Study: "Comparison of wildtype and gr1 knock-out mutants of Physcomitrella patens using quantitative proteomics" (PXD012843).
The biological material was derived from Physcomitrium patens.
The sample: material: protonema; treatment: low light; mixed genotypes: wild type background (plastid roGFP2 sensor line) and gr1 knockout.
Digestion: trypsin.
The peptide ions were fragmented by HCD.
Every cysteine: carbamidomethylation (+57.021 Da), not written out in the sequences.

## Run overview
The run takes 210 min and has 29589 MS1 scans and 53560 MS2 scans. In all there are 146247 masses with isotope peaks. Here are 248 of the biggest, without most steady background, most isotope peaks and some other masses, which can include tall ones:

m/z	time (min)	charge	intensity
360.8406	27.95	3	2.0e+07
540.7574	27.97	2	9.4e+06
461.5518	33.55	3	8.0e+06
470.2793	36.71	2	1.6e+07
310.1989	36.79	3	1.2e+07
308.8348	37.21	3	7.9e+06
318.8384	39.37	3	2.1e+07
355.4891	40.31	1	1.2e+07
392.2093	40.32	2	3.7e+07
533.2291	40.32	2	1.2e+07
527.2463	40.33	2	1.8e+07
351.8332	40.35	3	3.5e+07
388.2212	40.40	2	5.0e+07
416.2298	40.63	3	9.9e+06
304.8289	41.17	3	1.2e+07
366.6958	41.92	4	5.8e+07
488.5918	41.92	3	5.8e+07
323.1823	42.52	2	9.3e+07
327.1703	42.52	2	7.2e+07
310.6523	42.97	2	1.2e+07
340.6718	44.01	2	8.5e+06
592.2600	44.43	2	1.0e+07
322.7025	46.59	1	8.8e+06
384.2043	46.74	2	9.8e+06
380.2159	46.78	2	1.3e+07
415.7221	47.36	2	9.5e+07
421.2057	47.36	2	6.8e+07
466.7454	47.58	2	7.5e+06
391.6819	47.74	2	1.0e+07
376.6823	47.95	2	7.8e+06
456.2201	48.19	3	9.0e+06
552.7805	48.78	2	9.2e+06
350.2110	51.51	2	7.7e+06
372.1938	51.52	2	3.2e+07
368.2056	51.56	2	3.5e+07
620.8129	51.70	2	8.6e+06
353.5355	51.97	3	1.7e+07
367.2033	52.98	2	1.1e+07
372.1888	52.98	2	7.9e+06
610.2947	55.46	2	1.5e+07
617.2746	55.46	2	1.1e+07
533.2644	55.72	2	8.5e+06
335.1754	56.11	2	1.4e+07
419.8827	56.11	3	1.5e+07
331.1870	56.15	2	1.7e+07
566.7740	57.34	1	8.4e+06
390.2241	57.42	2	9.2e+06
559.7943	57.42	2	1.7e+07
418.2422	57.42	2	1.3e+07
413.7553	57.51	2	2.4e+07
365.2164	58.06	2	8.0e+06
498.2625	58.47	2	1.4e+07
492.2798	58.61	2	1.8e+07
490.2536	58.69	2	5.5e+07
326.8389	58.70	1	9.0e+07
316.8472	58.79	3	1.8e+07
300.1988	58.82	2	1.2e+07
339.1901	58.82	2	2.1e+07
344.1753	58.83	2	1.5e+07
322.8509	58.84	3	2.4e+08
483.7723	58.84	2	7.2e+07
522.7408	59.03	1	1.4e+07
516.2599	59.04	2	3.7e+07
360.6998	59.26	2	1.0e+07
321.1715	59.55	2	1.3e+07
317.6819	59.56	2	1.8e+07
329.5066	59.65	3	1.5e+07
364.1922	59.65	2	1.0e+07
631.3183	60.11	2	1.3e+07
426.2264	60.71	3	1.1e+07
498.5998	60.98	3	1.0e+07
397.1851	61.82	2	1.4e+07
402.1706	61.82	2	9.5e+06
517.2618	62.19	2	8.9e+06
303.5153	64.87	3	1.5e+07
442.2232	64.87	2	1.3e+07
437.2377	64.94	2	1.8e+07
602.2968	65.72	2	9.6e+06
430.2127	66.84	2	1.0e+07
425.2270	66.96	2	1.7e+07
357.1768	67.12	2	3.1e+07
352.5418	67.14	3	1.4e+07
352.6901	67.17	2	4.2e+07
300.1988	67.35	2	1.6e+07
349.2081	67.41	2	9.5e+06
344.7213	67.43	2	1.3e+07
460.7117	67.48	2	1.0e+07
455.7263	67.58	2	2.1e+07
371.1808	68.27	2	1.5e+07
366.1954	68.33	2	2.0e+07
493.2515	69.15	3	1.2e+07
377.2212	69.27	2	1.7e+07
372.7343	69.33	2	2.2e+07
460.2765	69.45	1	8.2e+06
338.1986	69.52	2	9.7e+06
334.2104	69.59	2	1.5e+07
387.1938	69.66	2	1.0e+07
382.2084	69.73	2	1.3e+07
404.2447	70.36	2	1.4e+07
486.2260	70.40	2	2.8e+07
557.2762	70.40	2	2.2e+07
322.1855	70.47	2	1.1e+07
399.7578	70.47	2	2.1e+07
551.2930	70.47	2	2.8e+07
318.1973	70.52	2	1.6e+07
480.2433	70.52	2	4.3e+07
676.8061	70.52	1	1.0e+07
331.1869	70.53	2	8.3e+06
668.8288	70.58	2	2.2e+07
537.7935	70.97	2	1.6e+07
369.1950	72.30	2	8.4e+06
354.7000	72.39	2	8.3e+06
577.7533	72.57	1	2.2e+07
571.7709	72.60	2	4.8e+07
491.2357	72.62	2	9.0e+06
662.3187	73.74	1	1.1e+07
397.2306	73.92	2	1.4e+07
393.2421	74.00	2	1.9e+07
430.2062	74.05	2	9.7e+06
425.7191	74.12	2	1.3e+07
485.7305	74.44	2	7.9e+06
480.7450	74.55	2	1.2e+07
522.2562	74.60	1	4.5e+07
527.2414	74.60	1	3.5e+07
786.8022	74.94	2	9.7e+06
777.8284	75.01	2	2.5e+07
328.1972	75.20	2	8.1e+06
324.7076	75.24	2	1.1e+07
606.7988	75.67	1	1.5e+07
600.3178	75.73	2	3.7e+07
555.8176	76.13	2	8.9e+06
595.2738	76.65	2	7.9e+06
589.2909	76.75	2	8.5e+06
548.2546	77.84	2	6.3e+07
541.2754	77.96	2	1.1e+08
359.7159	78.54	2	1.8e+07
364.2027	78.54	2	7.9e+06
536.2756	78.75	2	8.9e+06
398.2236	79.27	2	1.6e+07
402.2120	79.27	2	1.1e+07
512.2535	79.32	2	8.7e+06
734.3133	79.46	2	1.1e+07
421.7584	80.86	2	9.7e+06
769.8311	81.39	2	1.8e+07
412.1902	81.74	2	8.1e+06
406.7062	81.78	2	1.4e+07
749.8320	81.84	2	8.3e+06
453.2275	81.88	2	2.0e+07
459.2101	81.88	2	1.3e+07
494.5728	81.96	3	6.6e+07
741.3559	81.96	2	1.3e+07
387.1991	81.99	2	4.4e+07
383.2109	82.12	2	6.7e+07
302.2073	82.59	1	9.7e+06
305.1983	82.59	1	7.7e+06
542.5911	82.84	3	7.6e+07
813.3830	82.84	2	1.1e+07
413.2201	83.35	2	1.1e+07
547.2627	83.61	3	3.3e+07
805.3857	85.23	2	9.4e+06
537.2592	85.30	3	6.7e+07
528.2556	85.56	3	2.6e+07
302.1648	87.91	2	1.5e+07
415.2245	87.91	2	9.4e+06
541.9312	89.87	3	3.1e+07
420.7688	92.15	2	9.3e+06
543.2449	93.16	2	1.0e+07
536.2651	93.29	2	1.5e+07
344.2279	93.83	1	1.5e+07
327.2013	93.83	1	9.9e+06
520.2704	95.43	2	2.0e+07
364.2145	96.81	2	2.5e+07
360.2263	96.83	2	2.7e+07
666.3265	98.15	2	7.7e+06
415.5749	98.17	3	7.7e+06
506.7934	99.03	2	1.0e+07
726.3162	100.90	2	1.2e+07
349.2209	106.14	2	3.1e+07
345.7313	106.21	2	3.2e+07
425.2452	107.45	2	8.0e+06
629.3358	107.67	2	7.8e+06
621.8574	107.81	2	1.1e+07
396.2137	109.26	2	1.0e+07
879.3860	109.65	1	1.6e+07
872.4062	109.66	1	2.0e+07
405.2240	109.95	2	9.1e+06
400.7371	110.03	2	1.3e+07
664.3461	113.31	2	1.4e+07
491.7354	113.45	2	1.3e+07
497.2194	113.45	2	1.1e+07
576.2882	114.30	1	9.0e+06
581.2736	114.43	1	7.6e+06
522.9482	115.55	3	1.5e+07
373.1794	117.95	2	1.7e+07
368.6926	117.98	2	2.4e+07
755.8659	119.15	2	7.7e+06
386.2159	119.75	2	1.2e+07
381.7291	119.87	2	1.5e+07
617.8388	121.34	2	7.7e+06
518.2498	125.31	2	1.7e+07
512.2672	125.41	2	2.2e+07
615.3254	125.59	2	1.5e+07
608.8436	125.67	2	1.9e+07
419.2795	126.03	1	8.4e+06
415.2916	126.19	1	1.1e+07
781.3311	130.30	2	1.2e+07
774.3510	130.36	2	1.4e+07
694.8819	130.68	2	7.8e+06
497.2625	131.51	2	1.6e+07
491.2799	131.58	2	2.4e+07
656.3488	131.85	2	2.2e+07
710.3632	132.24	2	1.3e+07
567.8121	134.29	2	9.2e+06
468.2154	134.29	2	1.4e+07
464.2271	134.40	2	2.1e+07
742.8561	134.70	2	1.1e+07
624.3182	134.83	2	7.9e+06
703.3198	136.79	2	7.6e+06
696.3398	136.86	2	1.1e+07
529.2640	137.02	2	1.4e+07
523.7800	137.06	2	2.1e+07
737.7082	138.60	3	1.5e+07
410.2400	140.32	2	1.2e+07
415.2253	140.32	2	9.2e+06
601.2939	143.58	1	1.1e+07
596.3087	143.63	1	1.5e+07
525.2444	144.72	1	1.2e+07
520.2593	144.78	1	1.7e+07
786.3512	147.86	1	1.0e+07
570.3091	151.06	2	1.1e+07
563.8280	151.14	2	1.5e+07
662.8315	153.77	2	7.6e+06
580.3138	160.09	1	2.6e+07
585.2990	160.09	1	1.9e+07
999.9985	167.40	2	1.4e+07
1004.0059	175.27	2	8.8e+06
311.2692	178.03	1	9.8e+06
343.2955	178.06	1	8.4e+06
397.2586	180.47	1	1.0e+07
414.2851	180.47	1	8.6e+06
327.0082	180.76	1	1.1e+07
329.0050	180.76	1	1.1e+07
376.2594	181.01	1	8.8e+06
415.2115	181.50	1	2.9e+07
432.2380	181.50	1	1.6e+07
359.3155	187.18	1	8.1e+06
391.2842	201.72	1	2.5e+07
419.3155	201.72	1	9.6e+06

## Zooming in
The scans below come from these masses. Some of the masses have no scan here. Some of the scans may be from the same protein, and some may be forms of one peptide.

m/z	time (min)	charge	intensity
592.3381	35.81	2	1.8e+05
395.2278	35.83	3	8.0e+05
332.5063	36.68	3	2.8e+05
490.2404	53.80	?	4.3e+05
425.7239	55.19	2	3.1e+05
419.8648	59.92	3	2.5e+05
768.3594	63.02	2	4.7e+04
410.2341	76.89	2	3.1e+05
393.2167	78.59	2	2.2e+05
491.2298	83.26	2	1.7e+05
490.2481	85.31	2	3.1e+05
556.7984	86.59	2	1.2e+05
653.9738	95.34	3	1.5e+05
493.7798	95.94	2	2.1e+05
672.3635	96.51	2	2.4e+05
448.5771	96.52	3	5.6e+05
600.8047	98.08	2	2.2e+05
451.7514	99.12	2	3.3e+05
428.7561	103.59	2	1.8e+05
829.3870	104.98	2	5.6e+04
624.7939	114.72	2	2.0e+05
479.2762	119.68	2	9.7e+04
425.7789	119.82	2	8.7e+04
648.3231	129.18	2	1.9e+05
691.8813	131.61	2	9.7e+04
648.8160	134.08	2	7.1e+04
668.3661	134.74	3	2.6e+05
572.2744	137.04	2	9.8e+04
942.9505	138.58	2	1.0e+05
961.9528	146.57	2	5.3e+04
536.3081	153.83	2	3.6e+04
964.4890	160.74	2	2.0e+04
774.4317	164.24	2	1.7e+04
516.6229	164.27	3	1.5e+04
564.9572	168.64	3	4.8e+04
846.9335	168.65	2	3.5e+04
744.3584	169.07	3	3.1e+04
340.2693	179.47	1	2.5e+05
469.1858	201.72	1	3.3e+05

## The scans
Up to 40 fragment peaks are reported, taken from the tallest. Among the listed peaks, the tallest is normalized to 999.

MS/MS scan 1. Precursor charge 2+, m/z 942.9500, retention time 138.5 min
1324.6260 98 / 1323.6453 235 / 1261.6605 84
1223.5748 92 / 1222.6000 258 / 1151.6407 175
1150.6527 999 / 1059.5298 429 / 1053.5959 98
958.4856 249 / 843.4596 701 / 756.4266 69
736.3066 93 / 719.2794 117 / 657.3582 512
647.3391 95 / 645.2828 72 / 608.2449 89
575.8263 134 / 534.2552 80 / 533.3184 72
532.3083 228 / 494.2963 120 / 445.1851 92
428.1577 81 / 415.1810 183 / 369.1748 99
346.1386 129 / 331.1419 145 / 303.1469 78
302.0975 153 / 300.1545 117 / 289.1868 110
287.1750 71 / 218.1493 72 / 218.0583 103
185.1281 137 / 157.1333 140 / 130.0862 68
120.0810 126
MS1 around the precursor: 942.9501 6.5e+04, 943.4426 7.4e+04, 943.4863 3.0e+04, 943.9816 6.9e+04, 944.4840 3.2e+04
Identified fragments: 218.1493 -> y2 +AK, 289.1868 -> y3 +A, 532.3083 -> y6 +GSV, 647.3391 -> y7 +D, 843.4596 -> y9 +PV, 958.4856 -> y10 +D, 1059.5298 -> y11 +T, 1222.6000 -> y12 +Y, 1323.6453 -> y13 +T, 185.1281 -> b2 +LA, 300.1545 -> b3 +D, 415.1810 -> b4 +D, 130.0862 -> y1-NH3, 645.2828 -> b6-H2O, 157.1333 -> a2, 302.0975 -> int ADD, 369.1748 -> int PVDG, 120.0810 -> imm F
Top candidate: LADDFTYTDPVDGSVAAK [confident, 99%]
Likely also present: CGINYQPPTVVPGGDLAK (2+, m/z 943.48): 218.0583 -> b2, 331.1419 -> b3, 445.1851 -> b4, 608.2449 -> b5, 657.3582 -> y7, 736.3066 -> b6, 756.4266 -> y8, 1053.5959 -> y11, 1150.6527 -> y12

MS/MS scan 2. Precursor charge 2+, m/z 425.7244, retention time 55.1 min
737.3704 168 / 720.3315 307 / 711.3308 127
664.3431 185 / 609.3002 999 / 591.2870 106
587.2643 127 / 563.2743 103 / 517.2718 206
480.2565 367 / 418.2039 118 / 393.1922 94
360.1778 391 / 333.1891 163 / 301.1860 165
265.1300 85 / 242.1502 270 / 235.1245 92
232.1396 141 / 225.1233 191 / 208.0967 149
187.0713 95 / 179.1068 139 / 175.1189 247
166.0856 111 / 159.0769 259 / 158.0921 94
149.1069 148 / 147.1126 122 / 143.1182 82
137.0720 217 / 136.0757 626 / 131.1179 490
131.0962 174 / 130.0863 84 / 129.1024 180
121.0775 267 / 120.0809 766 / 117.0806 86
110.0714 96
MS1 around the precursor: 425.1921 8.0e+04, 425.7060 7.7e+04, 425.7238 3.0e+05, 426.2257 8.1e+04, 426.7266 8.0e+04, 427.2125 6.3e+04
Identified fragments: 175.1189 -> y1 +R, 232.1396 -> y2 +G, 333.1891 -> y3 +T, 480.2565 -> y4 +F, 609.3002 -> y5 +E, 242.1502 -> b2 +LQ, 158.0921 -> y1-NH3, 591.2870 -> y5-H2O, 720.3315 -> y6-NH3, 360.1778 -> y6-H2O²⁺, 225.1233 -> b2-NH3, 159.0769 -> int TG, 120.0809 -> imm F
Top candidate: LQEFTGR [confident, 99%]

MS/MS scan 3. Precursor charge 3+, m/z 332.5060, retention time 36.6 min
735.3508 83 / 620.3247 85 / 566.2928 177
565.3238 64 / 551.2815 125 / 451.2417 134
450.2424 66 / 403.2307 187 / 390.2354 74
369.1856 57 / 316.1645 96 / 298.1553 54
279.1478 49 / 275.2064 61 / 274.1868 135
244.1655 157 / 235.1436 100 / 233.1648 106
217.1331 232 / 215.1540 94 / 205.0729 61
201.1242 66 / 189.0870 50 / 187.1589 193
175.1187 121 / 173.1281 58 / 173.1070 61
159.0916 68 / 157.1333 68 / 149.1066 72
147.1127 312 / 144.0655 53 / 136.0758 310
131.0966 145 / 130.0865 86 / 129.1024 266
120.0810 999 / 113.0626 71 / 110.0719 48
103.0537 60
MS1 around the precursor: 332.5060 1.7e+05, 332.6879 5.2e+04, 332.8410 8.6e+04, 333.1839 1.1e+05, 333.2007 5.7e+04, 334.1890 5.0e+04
Identified fragments: 147.1127 -> y1 +K, 275.2064 -> y2 +K, 390.2354 -> y3 +D, 620.3247 -> y5 +TE, 735.3508 -> y6 +D, 129.1024 -> y1-H2O, 130.0865 -> y1-NH3, 233.1648 -> a2, 120.0810 -> imm F
Top candidate: FLDTEDKK [confident, 99%]

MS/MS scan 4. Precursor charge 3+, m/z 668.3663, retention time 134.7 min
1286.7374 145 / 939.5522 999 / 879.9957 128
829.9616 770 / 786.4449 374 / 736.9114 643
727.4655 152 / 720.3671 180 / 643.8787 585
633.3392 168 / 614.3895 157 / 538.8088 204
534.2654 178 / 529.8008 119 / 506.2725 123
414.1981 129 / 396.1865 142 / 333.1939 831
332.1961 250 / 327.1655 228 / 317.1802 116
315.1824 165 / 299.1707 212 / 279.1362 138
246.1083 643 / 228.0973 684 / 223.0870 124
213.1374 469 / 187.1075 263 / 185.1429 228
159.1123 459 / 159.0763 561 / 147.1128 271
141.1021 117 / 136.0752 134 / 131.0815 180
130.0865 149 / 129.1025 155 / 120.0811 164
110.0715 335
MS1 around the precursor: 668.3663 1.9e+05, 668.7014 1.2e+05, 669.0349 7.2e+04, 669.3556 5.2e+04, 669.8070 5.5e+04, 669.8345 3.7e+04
Identified fragments: 147.1128 -> y1 +K, 614.3895 -> y6, 727.4655 -> y7 +L, 939.5522 -> y9 +PD, 538.8088 -> y10²⁺ +H, 1286.7374 -> y12 +PL, 643.8787 -> y12²⁺, 736.9114 -> y14²⁺ +GE, 786.4449 -> y15²⁺ +V, 829.9616 -> y16²⁺ +S, 159.0763 -> b2 +TG, 246.1083 -> b3 +S, 129.1025 -> y1-H2O, 130.0865 -> y1-NH3, 529.8008 -> y10-H2O²⁺, 228.0973 -> b3-H2O, 327.1655 -> b4-H2O, 414.1981 -> b5-H2O, 131.0815 -> a2, 159.1123 -> int SV-CO, 187.1075 -> int SV, 110.0715 -> imm H
Top candidate: TGSVSVGEPLHPDLPVGTIK [confident, 99%]

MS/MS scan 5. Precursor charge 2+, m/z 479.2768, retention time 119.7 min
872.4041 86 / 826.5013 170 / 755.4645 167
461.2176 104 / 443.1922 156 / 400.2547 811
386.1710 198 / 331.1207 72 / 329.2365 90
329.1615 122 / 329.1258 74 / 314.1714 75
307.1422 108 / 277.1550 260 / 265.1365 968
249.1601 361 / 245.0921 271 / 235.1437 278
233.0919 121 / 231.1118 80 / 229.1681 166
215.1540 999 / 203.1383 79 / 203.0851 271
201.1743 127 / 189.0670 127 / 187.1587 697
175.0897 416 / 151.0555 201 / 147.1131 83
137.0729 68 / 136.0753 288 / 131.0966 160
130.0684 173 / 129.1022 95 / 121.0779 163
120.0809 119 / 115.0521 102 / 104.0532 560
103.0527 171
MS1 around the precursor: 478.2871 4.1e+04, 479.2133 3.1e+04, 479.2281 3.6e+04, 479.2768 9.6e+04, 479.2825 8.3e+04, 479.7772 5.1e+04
Identified fragments: 147.1131 -> y1 +K, 400.2547 -> y4 +PGV, 755.4645 -> y7 +ELI, 826.5013 -> y8 +A, 203.0851 -> b2 +MA, 129.1022 -> y1-H2O, 175.0897 -> a2, 314.1714 -> int AEL, 104.0532 -> imm M
Top candidate: MAELIPGVK [confident, 98%]

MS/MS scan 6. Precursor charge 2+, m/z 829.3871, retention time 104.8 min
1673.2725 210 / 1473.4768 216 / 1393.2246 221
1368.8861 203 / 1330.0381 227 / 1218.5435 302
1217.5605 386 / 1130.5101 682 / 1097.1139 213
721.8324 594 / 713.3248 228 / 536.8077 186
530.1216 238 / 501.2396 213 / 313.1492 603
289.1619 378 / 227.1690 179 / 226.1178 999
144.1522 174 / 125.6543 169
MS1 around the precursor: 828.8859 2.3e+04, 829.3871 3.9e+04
Identified fragments: 289.1619 -> y2 +NR, 501.2396 -> y4 +PD, 1130.5101 -> y11, 1217.5605 -> y12 +S, 721.8324 -> y14²⁺ +PQ, 713.3248 -> y14-NH3²⁺, 313.1492 -> int PQS
Top candidate: DVPQSPAFGGAEPDNR selected as M+1 [fairly confident, 90%]

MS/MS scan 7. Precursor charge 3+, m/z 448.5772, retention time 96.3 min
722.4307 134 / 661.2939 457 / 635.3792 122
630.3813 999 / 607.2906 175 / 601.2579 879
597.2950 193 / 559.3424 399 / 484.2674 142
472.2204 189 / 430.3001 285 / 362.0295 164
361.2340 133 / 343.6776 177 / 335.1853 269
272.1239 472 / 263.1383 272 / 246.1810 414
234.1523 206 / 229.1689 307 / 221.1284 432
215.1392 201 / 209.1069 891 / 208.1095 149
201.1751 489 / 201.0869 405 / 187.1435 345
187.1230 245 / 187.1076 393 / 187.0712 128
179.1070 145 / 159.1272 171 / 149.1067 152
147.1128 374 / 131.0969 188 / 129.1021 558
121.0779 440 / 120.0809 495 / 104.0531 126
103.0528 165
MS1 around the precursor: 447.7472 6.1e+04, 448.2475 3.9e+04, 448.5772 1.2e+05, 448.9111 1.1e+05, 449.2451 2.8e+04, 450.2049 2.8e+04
Identified fragments: 147.1128 -> y1 +K, 246.1810 -> y2 +V, 430.3001 -> y4 +AL, 559.3424 -> y5 +E, 630.3813 -> y6 +A, 601.2579 -> b5, 129.1021 -> y1-H2O, 272.1239 -> int AEA
Top candidate: DNKNEIAEALVK [confident, 99%]

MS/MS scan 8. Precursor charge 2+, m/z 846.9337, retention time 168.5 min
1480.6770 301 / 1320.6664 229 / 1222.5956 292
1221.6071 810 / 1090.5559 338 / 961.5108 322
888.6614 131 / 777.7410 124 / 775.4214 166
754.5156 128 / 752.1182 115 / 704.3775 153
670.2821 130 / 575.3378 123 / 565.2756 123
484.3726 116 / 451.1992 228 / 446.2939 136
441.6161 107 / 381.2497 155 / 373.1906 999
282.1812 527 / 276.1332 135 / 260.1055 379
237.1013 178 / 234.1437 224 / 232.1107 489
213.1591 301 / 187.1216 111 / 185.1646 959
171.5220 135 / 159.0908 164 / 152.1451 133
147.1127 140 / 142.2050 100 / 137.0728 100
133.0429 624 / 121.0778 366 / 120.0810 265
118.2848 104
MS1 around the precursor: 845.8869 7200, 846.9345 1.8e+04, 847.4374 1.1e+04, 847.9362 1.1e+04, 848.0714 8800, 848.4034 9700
Identified fragments: 147.1127 -> y1 +K, 234.1437 -> y2 +S, 446.2939 -> y4 +LV, 575.3378 -> y5 +E, 704.3775 -> y6 +E, 775.4214 -> y7 +A, 961.5108 -> y9 +SV, 1090.5559 -> y10 +E, 1221.6071 -> y11 +M, 1320.6664 -> y12 +V, 1480.6770 -> y13 +C, 213.1591 -> b2 +VI, 373.1906 -> b3 +C, 185.1646 -> a2, 232.1107 -> int CV-CO, 260.1055 -> int CV, 133.0429 -> imm C(cam)
Top candidate: VICVMESVAEELVSK [confident, 99%]

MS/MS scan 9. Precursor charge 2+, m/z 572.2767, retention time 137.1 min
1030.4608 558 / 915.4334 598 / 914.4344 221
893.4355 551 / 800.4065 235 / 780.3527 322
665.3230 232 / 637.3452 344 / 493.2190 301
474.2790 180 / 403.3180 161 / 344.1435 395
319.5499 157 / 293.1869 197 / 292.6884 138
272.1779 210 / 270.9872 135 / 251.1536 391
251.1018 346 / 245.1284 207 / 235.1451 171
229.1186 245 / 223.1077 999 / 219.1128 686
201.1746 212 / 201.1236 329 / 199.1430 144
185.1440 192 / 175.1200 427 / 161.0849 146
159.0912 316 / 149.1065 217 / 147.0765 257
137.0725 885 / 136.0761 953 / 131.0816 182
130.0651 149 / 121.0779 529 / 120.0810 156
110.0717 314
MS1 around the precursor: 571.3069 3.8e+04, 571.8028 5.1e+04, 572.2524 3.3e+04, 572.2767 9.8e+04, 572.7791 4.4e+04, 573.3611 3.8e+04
Identified fragments: 175.1200 -> y1 +R, 474.2790 -> y3 +WI, 637.3452 -> y4 +Y, 800.4065 -> y5 +Y, 915.4334 -> y6 +D, 1030.4608 -> y7 +D, 229.1186 -> b2 +ID, 344.1435 -> b3 +D, 201.1236 -> a2, 136.0761 -> imm Y, 159.0912 -> imm W
Top candidate: IDDYYWIR [confident, 99%]

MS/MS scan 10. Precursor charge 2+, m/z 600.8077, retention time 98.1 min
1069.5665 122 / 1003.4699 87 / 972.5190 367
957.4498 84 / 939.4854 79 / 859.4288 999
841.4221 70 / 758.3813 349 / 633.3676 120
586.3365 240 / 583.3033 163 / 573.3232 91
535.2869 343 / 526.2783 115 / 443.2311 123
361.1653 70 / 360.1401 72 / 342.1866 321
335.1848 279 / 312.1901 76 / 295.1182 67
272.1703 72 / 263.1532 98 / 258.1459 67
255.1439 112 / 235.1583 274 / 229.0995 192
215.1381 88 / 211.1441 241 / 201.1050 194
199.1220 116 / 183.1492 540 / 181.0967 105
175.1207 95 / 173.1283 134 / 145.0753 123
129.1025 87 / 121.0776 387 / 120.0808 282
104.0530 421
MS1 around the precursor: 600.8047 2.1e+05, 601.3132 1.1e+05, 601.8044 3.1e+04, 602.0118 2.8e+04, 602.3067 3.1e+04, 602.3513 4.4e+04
Identified fragments: 175.1207 -> y1 +R, 272.1703 -> y2 +P, 586.3365 -> y5 +LSN, 758.3813 -> y7 +GD, 859.4288 -> y8 +T, 972.5190 -> y9 +I, 1069.5665 -> y10 +P, 535.2869 -> y10²⁺, 229.0995 -> b2 +MP, 342.1866 -> b3 +I, 443.2311 -> b4 +T, 255.1439 -> y2-NH3, 841.4221 -> y8-H2O, 526.2783 -> y10-H2O²⁺, 201.1050 -> a2, 183.1492 -> int PI-CO, 211.1441 -> int PI, 215.1381 -> int IT, 312.1901 -> int PIT, 104.0530 -> imm M
Top candidate: MPITGDLSNPR [confident, 99%]

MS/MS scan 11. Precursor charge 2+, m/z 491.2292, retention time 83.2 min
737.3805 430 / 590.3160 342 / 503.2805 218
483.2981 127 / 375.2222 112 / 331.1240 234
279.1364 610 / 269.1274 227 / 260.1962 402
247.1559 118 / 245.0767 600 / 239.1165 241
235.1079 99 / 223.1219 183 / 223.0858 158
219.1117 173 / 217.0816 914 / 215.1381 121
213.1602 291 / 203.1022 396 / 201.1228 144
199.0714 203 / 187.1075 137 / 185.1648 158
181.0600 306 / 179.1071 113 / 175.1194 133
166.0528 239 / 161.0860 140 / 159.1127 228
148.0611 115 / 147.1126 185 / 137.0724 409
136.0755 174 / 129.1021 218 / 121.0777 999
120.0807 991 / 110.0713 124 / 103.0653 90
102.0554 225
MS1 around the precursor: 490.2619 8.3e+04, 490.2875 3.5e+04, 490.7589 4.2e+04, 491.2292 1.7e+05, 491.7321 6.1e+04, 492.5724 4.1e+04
Identified fragments: 147.1126 -> y1 +K, 260.1962 -> y2 +I, 375.2222 -> y3 +D, 503.2805 -> y5 +GA, 590.3160 -> y6 +S, 737.3805 -> y7 +F, 245.0767 -> b2 +DE, 129.1021 -> y1-H2O, 217.0816 -> a2, 331.1240 -> int SGAD, 102.0554 -> imm E, 120.0807 -> imm F
Top candidate: DEFSGADIK [confident, 99%]

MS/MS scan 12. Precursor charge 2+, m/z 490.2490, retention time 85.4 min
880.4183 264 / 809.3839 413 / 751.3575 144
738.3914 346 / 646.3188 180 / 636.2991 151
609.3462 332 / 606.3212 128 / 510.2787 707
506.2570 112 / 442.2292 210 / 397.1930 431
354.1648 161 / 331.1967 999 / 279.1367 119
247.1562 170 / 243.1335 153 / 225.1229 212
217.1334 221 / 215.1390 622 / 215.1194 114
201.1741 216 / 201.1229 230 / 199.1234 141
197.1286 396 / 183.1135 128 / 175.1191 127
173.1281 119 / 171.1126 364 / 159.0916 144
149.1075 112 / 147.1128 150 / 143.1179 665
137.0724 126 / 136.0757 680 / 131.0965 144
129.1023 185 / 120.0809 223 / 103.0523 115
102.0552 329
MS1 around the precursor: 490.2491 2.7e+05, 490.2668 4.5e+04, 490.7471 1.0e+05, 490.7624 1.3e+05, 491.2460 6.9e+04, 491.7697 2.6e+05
Identified fragments: 147.1128 -> y1 +K, 331.1967 -> y3 +PS, 646.3188 -> y5 +WE, 809.3839 -> y6 +Y, 880.4183 -> y7 +A, 171.1126 -> b2 +VA, 129.1023 -> y1-H2O, 442.2292 -> y4-H2O, 143.1179 -> a2, 102.0552 -> imm E, 136.0757 -> imm Y, 159.0916 -> imm W
Top candidate: VAYWEPSK [confident, 99%]

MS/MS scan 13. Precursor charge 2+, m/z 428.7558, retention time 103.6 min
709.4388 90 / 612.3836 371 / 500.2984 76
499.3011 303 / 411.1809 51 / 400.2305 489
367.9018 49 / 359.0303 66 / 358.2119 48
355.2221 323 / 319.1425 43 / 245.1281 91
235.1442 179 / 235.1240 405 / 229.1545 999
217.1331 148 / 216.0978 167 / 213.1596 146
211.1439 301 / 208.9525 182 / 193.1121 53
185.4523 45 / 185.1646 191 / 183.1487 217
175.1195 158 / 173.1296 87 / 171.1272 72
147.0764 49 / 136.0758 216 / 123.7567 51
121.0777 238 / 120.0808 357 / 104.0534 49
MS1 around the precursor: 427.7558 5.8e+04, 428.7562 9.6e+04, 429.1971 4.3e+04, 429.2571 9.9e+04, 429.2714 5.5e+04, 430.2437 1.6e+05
Identified fragments: 175.1195 -> y1 +R, 400.2305 -> y3 +PQ, 499.3011 -> y4 +V, 612.3836 -> y5 +L, 709.4388 -> y6 +P, 355.2221 -> y6²⁺, 245.1281 -> b2 +FP, 358.2119 -> b3 +L, 217.1331 -> a2, 120.0808 -> imm F
Top candidate: FPLVPQR [confident, 99%]

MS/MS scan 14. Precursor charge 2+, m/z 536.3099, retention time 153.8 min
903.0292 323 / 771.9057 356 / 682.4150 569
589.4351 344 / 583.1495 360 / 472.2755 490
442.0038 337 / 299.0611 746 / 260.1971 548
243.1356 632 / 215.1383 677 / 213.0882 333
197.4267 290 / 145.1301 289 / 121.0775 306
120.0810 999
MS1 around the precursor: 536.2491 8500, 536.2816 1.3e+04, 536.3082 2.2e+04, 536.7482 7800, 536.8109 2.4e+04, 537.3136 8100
Identified fragments: 260.1971 -> y2 +IK, 472.2755 -> y4 +PD, 682.4150 -> y6 +PL, 243.1356 -> b2 +IE, 215.1383 -> a2, 213.0882 -> int PD, 120.0810 -> imm F
Top candidate: IEFPLPDIK [leaning, 80%]; or something else [doubtful, 20%]

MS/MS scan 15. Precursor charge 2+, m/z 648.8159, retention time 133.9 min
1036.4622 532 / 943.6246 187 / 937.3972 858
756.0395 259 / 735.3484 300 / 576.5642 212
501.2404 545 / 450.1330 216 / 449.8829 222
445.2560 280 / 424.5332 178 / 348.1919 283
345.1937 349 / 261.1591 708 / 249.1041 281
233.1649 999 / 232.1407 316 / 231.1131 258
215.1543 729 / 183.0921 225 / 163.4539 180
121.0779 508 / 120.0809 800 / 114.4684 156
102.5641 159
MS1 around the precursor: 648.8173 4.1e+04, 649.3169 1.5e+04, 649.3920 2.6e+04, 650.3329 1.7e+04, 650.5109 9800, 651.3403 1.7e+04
Identified fragments: 232.1407 -> y2 +GR, 501.2404 -> y5 +PGN(+0.98), 735.3484 -> y7 +SF, 937.3972 -> y9 +SD, 1036.4622 -> y10 +V, 261.1591 -> b2 +FL, 233.1649 -> a2, 120.0809 -> imm F
Top candidate: FLVSDSFPGN(+0.98)GR [fairly confident, 85%]; or something else [doubtful, 15%]

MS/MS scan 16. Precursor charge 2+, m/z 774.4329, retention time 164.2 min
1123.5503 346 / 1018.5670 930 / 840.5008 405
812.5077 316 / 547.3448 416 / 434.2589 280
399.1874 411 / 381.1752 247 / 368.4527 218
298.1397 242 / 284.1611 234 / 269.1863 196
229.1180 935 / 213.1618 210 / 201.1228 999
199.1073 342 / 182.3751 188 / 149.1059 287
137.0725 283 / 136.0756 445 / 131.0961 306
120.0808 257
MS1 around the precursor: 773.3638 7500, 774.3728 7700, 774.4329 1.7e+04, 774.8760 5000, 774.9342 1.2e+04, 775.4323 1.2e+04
Identified fragments: 434.2589 -> y4, 547.3448 -> y5 +I, 1018.5670 -> y10, 229.1180 -> b2 +DL, 298.1397 -> b3-H2O, 399.1874 -> b4-H2O, 201.1228 -> a2, 213.1618 -> int VI
Top candidate: DLSTIGDTVVISVTK [fairly confident, 90%]

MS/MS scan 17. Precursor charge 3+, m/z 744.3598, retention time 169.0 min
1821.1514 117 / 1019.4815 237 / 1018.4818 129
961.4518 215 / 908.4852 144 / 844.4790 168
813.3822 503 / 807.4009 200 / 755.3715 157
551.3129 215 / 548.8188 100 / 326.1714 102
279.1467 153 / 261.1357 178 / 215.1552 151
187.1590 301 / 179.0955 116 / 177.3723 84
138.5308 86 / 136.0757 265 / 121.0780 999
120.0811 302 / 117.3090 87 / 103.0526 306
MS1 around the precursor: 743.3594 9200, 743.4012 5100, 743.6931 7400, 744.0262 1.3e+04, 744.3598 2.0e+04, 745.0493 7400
Identified fragments: none made
Top candidate: no confident match

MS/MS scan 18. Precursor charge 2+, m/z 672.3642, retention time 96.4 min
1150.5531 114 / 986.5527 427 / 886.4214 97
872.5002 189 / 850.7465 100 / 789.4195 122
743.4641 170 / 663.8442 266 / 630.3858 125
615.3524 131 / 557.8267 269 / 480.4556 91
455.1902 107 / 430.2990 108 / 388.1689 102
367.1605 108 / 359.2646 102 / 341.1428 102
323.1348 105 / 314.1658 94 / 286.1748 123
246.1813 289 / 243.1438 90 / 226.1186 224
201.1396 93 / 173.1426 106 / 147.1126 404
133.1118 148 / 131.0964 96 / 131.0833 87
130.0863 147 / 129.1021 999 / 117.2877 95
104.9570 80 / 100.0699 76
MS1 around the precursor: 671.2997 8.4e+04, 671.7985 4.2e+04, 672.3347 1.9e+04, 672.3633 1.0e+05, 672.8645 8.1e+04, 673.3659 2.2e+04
The same neutral mass as scan 7, at another charge and at about the same time. Recurring here: scan 7's y1, y2, y4 and y6.
Identified fragments: 147.1126 -> y1 +K, 246.1813 -> y2 +V, 359.2646 -> y3 +L, 430.2990 -> y4 +A, 630.3858 -> y6 +AE, 743.4641 -> y7 +I, 872.5002 -> y8 +E, 986.5527 -> y9 +N, 557.8267 -> y10²⁺ +K, 129.1021 -> y1-H2O, 130.0863 -> y1-NH3, 341.1428 -> b3-NH3, 455.1902 -> b4-NH3, 663.8442 -> precursor-NH3²⁺, 243.1438 -> int NK
Top candidate: DNKNEIAEALVK [confident, 99%]

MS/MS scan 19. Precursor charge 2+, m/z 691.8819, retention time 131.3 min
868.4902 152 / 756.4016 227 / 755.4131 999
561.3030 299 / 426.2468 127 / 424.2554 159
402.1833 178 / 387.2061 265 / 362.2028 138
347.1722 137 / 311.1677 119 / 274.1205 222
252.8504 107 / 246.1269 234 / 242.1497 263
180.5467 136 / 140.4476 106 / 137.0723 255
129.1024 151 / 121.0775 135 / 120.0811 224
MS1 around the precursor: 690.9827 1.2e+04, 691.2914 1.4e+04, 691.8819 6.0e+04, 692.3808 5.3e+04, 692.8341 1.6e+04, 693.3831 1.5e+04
Identified fragments: 561.3030 -> y5, 755.4131 -> y7 +PP, 868.4902 -> y8 +I, 242.1497 -> b2 +LQ, 402.1833 -> b3 +C, 129.1024 -> y1-H2O, 246.1269 -> int CL-CO, 274.1205 -> int CL, 387.2061 -> int CLI
Top candidate: LQCLIPPPPGYK [fairly confident, 90%]

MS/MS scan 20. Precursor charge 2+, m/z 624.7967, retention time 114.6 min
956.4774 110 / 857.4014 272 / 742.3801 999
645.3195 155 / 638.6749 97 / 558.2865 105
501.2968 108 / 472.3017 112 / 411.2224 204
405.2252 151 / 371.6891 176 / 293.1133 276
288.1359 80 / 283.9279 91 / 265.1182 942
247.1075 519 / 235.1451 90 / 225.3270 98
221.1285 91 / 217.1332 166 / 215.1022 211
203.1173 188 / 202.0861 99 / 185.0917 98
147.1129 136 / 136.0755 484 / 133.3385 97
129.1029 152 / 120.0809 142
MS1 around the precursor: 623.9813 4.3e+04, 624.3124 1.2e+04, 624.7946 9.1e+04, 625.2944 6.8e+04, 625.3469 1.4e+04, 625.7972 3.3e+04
Identified fragments: 147.1129 -> y1 +K, 411.2224 -> y3 +TY, 558.2865 -> y4 +F, 645.3195 -> y5 +S, 742.3801 -> y6 +P, 371.6891 -> y6²⁺, 857.4014 -> y7 +D, 956.4774 -> y8 +V, 293.1133 -> b2 +EY, 129.1029 -> y1-H2O, 265.1182 -> a2, 185.0917 -> int PS, 215.1022 -> int VD, 120.0809 -> imm F, 136.0755 -> imm Y
Top candidate: EYVDPSFTYK [confident, 99%]

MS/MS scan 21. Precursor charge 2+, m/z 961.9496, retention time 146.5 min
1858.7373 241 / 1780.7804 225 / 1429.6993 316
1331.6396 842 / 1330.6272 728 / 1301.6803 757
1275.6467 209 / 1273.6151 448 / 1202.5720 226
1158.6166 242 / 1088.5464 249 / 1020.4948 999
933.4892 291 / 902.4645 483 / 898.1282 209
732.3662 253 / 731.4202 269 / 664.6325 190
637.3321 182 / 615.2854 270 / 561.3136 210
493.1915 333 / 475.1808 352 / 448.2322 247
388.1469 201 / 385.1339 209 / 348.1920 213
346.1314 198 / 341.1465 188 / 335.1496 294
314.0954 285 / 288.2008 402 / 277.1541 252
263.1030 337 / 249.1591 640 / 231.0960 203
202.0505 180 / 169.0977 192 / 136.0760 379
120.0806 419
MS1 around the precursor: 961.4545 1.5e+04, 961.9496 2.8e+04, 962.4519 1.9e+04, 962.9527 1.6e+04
Identified fragments: 335.1496 -> y2 +CR, 448.2322 -> y3 +I, 561.3136 -> y4 +L, 731.4202 -> y6 +GL, 933.4892 -> y8 +SD, 1273.6151 -> y11 +PQD, 1330.6272 -> y12 +G, 1429.6993 -> y13 +V, 263.1030 -> b2 +FD, 493.1915 -> b4 +TE, 475.1808 -> b4-H2O, 341.1465 -> int PQD, 120.0806 -> imm F, 1331.6396 -> y12 iso1
Top candidate: FDTEVGPQDSDGLLICR selected as M+1 [confident, 99%]

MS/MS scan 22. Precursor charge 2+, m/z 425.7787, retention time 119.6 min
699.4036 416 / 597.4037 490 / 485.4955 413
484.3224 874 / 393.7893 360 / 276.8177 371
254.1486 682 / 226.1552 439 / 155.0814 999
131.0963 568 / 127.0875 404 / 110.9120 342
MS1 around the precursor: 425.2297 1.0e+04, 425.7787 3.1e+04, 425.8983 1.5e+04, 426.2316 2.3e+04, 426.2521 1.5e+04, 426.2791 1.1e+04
Identified fragments: 484.3224 -> y4, 597.4037 -> y5 +I, 155.0814 -> b2 +GP, 254.1486 -> b3 +V, 127.0875 -> a2, 226.1552 -> a3
Top candidate: GPVIPVIR [tentative, 55%]; or GPVIPVLR [doubtful, 30%]; or GPVLPVLR [doubtful, 5%]
I/L variants: identical fragment masses.

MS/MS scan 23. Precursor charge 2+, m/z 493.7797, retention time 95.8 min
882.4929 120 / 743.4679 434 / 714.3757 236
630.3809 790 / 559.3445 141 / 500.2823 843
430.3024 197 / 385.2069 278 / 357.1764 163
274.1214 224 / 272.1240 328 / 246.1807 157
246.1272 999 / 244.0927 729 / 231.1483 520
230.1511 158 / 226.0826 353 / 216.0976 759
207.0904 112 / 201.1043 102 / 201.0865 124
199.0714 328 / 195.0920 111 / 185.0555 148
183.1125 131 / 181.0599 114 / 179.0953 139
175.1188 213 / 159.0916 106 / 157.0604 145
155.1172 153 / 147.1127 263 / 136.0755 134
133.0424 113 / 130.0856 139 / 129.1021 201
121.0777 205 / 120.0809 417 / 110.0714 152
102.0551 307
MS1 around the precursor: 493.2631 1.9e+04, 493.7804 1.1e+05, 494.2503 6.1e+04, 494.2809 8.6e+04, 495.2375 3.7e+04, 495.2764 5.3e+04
Relative to scan 7, this peptide measures about 357.16 Da lighter. Recurring here: scan 7's y1, y2, y4, y5 and y6. Shifted by that mass: that scan's b5 to 244.0927 (b2 here).
Identified fragments: 147.1127 -> y1 +K, 246.1807 -> y2 +V, 430.3024 -> y4 +AL, 559.3445 -> y5 +E, 630.3809 -> y6 +A, 743.4679 -> y7 +I, 244.0927 -> b2 +NE, 357.1764 -> b3 +I, 129.1021 -> y1-H2O, 130.0856 -> y1-NH3, 226.0826 -> b2-H2O, 216.0976 -> a2, 272.1240 -> int AEA, 385.2069 -> int IAEA, 102.0551 -> imm E
Top candidate: NEIAEALVK [confident, 99%]

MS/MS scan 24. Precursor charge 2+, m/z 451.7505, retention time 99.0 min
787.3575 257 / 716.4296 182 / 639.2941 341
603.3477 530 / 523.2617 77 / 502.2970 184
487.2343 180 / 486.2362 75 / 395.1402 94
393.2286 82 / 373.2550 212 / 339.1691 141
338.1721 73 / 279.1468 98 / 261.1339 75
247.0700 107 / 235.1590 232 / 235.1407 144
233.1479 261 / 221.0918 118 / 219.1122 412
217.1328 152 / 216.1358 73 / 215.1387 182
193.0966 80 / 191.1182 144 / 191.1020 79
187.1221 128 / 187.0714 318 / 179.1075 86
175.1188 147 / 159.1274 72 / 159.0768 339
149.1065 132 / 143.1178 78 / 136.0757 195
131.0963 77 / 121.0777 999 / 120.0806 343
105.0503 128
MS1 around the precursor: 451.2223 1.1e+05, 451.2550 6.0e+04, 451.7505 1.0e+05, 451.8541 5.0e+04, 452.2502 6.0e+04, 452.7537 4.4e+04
Identified fragments: 175.1188 -> y1 +R, 373.2550 -> y3 +VV, 502.2970 -> y4 +E, 603.3477 -> y5 +T, 716.4296 -> y6 +L, 187.0714 -> b2 +DA, 159.0768 -> a2
Top candidate: DALTEVVR [leaning, 65%]; or DAITEVVR [doubtful, 35%]
I/L variants: identical fragment masses.

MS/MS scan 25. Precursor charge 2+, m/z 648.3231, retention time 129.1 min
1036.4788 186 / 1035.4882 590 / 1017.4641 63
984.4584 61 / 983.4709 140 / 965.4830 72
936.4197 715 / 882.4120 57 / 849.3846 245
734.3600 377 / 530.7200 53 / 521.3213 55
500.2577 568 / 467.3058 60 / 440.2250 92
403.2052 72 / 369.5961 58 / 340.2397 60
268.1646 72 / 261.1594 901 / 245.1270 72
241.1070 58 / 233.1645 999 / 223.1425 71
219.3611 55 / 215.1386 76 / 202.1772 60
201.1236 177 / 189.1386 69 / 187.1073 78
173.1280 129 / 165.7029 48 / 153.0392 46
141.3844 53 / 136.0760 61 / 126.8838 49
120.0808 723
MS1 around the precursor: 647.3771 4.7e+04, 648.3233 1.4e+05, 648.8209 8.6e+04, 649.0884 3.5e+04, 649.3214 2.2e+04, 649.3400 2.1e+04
Compared with scan 15, this peptide measures about 0.99 Da lighter. Shared peaks include that scan's b2. Shifted by that mass: that scan's y5 to 500.2577, y7 to 734.3600, y9 to 936.4197, y10 to 1035.4882.
Identified fragments: 403.2052 -> y4, 500.2577 -> y5 +P, 734.3600 -> y7 +SF, 849.3846 -> y8 +D, 936.4197 -> y9 +S, 1035.4882 -> y10 +V, 261.1594 -> b2 +FL, 1017.4641 -> y10-H2O, 233.1645 -> a2, 187.1073 -> int VS, 245.1270 -> int FP, 120.0808 -> imm F
Top candidate: FLVSDSFPGNGR [confident, 99%]

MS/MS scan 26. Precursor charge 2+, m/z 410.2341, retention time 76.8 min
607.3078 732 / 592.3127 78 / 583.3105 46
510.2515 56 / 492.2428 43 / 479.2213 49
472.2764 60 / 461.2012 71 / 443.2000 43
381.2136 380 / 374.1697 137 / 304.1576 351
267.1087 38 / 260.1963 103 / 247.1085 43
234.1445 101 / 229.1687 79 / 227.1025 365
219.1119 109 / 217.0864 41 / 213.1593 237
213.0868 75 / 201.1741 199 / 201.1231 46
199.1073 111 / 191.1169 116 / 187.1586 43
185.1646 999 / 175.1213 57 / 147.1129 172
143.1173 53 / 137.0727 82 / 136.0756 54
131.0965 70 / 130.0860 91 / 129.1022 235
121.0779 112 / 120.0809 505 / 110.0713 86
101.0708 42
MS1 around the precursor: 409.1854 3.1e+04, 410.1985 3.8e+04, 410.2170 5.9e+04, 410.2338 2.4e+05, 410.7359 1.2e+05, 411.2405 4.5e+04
Identified fragments: 147.1129 -> y1 +K, 234.1445 -> y2 +S, 381.2136 -> y3 +F, 510.2515 -> y4 +E, 607.3078 -> y5 +P, 304.1576 -> y5²⁺, 213.1593 -> b2 +IV, 129.1022 -> y1-H2O, 130.0860 -> y1-NH3, 492.2428 -> y4-H2O, 185.1646 -> a2, 199.1073 -> int PE-CO, 227.1025 -> int PE, 374.1697 -> int PEF, 461.2012 -> int PEFS, 120.0809 -> imm F
Top candidate: IVPEFSK [confident, 99%]

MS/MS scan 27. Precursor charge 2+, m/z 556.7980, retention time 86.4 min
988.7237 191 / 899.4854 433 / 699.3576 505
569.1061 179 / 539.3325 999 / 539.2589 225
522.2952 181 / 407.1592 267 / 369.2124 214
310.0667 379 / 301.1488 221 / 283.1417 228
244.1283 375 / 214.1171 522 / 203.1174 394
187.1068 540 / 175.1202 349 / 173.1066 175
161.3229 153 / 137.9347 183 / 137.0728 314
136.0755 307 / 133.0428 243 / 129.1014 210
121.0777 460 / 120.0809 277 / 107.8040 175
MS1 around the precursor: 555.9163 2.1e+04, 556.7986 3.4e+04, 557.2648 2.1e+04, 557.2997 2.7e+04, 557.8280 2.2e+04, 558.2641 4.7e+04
Identified fragments: 175.1202 -> y1 +R, 539.3325 -> y5, 699.3576 -> y6 +C, 899.4854 -> y8 +SL, 214.1171 -> b2 +VN, 301.1488 -> b3 +S, 522.2952 -> y5-NH3, 283.1417 -> b3-H2O, 133.0428 -> imm C(cam)
Top candidate: VNSLCPGPLR [confident, 99%]

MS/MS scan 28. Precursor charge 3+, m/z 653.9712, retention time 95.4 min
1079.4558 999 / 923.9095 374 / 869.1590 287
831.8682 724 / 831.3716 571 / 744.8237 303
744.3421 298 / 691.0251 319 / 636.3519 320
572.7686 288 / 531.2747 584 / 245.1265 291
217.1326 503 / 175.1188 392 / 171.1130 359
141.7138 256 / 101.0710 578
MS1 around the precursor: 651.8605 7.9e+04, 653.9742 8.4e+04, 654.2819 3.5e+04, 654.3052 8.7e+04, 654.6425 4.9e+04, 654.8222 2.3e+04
Identified fragments: 175.1188 -> y1 +R, 1079.4558 -> y9, 744.3421 -> y13²⁺, 831.3716 -> y15²⁺ +SS, 923.9095 -> y17²⁺ +GQ, 171.1130 -> b2 +LG, 101.0710 -> imm Q, 831.8682 -> y15²⁺ iso1
Top candidate: LGQSSALSHPIDDDAYDR [fairly confident, 90%]

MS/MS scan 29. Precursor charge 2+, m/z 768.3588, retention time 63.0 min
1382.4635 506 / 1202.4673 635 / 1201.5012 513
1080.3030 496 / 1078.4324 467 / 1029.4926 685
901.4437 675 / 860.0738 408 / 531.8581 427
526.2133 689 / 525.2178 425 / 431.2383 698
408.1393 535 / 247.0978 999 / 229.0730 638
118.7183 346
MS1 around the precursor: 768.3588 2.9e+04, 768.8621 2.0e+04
Identified fragments: 431.2383 -> y4, 901.4437 -> y8, 1029.4926 -> y9 +Q, 408.1393 -> b3 +YED
Top candidate: YEDVQENQVAANR [fairly confident, 90%]

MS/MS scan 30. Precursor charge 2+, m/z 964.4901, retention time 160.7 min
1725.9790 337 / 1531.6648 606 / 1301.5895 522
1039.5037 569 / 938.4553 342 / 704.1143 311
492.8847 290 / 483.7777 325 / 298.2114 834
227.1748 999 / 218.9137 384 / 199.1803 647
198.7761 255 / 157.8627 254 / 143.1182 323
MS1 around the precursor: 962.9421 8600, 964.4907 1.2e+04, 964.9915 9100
Identified fragments: 938.4553 -> y8, 1039.5037 -> y9 +T, 1301.5895 -> y11 +DF, 227.1748 -> b2 +LL, 298.2114 -> b3 +A, 199.1803 -> a2
Top candidate: LLAVTEDFTGDEVYSIR [fairly confident, 90%]

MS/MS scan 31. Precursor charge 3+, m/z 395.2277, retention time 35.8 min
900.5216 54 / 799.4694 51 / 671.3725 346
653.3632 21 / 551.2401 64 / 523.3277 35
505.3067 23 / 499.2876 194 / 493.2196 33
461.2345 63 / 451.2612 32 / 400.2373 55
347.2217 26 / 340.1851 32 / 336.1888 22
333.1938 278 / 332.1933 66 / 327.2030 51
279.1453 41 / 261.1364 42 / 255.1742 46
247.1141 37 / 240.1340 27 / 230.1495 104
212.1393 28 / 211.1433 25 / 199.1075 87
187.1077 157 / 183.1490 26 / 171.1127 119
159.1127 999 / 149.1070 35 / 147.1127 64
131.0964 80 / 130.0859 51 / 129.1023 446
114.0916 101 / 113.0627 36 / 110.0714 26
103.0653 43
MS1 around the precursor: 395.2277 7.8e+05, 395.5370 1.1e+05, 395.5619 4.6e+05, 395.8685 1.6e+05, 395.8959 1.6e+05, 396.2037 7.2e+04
Identified fragments: 147.1127 -> y1 +K, 332.1933 -> y3 +GQ, 461.2345 -> y4 +E, 671.3725 -> y6 +PI, 336.1888 -> y6²⁺, 799.4694 -> y7 +K, 400.2373 -> y7²⁺, 900.5216 -> y8 +T, 499.2876 -> y9²⁺ +P, 333.1938 -> y9³⁺, 187.1077 -> b2 +SV, 129.1023 -> y1-H2O, 130.0859 -> y1-NH3, 653.3632 -> y6-H2O, 159.1127 -> a2, 171.1127 -> int PT-CO, 183.1490 -> int PI-CO, 199.1075 -> int PT, 211.1433 -> int PI, 212.1393 -> int TK-H2O, 230.1495 -> int TK, 327.2030 -> int PTK, 340.1851 -> int PIE
Top candidate: SVPTKPIEGQK [confident, 99%]

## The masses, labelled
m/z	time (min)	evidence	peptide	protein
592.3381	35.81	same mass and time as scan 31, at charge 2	SVPTKPIEGQK	phosphoglucomutase (alpha-D-glucose-1,6-bisphosphate-dependent) (A0A2K1K231)
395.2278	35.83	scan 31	SVPTKPIEGQK	phosphoglucomutase (alpha-D-glucose-1,6-bisphosphate-dependent) (A0A2K1K231)
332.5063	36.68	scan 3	FLDTEDKK	Uncharacterized protein (A0A2K1J472)
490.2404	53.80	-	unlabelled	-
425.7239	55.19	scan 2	LQEFTGR	phosphoglucomutase (alpha-D-glucose-1,6-bisphosphate-dependent) (A0A2K1K231)
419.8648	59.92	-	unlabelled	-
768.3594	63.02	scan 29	YEDVQENQVAANR	Coatomer subunit beta (A9TST3)
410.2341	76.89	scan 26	IVPEFSK	Methyltransferase (A9SWV7)
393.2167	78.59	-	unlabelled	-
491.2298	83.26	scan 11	DEFSGADIK	AAA+ ATPase domain-containing protein (A9REE1)
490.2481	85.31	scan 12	VAYWEPSK	Prolyl endopeptidase (A0A2K1KFR4)
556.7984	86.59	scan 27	VNSLCPGPLR	Uncharacterized protein (A0A2K1J472)
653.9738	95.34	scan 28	LGQSSALSHPIDDDAYDR	Coatomer subunit beta (A9TST3)
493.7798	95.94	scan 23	NEIAEALVK	ALDH11A5
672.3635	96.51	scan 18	DNKNEIAEALVK	ALDH11A5
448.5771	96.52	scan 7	DNKNEIAEALVK	ALDH11A5
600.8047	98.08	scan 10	MPITGDLSNPR	RmlD-like substrate binding domain-containing protein (A9TSL2)
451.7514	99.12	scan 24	DALTEVVR (I or L uncertain)	ALDH11A5
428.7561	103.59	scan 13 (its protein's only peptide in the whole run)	FPLVPQR	Acetolactate synthase (A9T869) (rests on one peptide)
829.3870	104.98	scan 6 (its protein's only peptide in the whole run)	DVPQSPAFGGAEPDNR selected as M+1	MI domain-containing protein (A0A2K1JIH5) (rests on one peptide)
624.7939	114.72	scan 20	EYVDPSFTYK	RmlD-like substrate binding domain-containing protein (A9TSL2)
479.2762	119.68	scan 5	MAELIPGVK	Methyltransferase (A9SWV7)
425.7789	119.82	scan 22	GPVIPVIR (I or L uncertain)	ALDH11A5
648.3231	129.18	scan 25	FLVSDSFPGNGR	ALDH11A5
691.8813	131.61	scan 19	LQCLIPPPPGYK	Methyltransferase (A9SWV7)
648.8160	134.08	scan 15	FLVSDSFPGN(+0.98)GR	ALDH11A5
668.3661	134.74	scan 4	TGSVSVGEPLHPDLPVGTIK	Reverse transcriptase domain-containing protein (A0A7I4DFT0)
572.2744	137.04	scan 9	IDDYYWIR	Prolyl endopeptidase (A0A2K1KFR4)
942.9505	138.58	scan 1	LADDFTYTDPVDGSVAAK	phosphoglucomutase (alpha-D-glucose-1,6-bisphosphate-dependent) (A0A2K1K231)
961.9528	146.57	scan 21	FDTEVGPQDSDGLLICR selected as M+1	Methyltransferase (A9SWV7)
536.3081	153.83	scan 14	IEFPLPDIK (uncertain)	AAA+ ATPase domain-containing protein (A9REE1), if the peptide is right
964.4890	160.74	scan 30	LLAVTEDFTGDEVYSIR	Prolyl endopeptidase (A0A2K1KFR4)
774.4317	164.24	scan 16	DLSTIGDTVVISVTK	DNA sliding clamp PCNA (A9S3Y9)
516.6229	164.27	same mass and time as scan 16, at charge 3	DLSTIGDTVVISVTK	DNA sliding clamp PCNA (A9S3Y9)
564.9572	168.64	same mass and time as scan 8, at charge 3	VICVMESVAEELVSK	ALDH11A5
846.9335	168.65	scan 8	VICVMESVAEELVSK	ALDH11A5
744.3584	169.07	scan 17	unlabelled	-
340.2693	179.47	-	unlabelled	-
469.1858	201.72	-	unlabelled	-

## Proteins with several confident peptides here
- Scans 1, 2 and 31: 3 peptides of phosphoglucomutase (alpha-D-glucose-1,6-bisphosphate-dependent) (LOC112286951, A0A2K1K231). These scans cover residues 82-92, 542-559 and 621-627 of its 634 residues.
- Scans 3 and 27: 2 peptides of Uncharacterized protein (LOC112294659, A0A2K1J472). These scans cover residues 231-240 and 247-254 of its 306 residues.
- Scans 5, 19, 21 and 26: 4 peptides of Methyltransferase (LOC112284584, A9SWV7). These scans cover residues 106-117, 176-184, 432-438 and 564-580 of its 595 residues.
- Scans 7, 8, 15, 18, 22, 23, 24 and 25: 6 peptides of NADP-dependent glyceraldehyde-3-phosphate dehydrogenase (ALDH11A5, Q6RCS1). These scans cover residues 90-101, 109-116, 137-148, 303-317 and 394-401 of its 496 residues.
- Scans 9, 12 and 30: 3 peptides of Prolyl endopeptidase (LOC112283740, A0A2K1KFR4). These scans cover residues 114-121, 248-264 and 737-744 of its 804 residues.
- Scans 10 and 20: 2 peptides of RmlD-like substrate binding domain-containing protein (LOC112283743, A9TSL2). These scans cover residues 168-178 and 238-247 of its 300 residues.
- Scans 28 and 29: 2 peptides of Coatomer subunit beta (LOC112283599, A9TST3). These scans cover residues 583-595 and 610-627 of its 956 residues.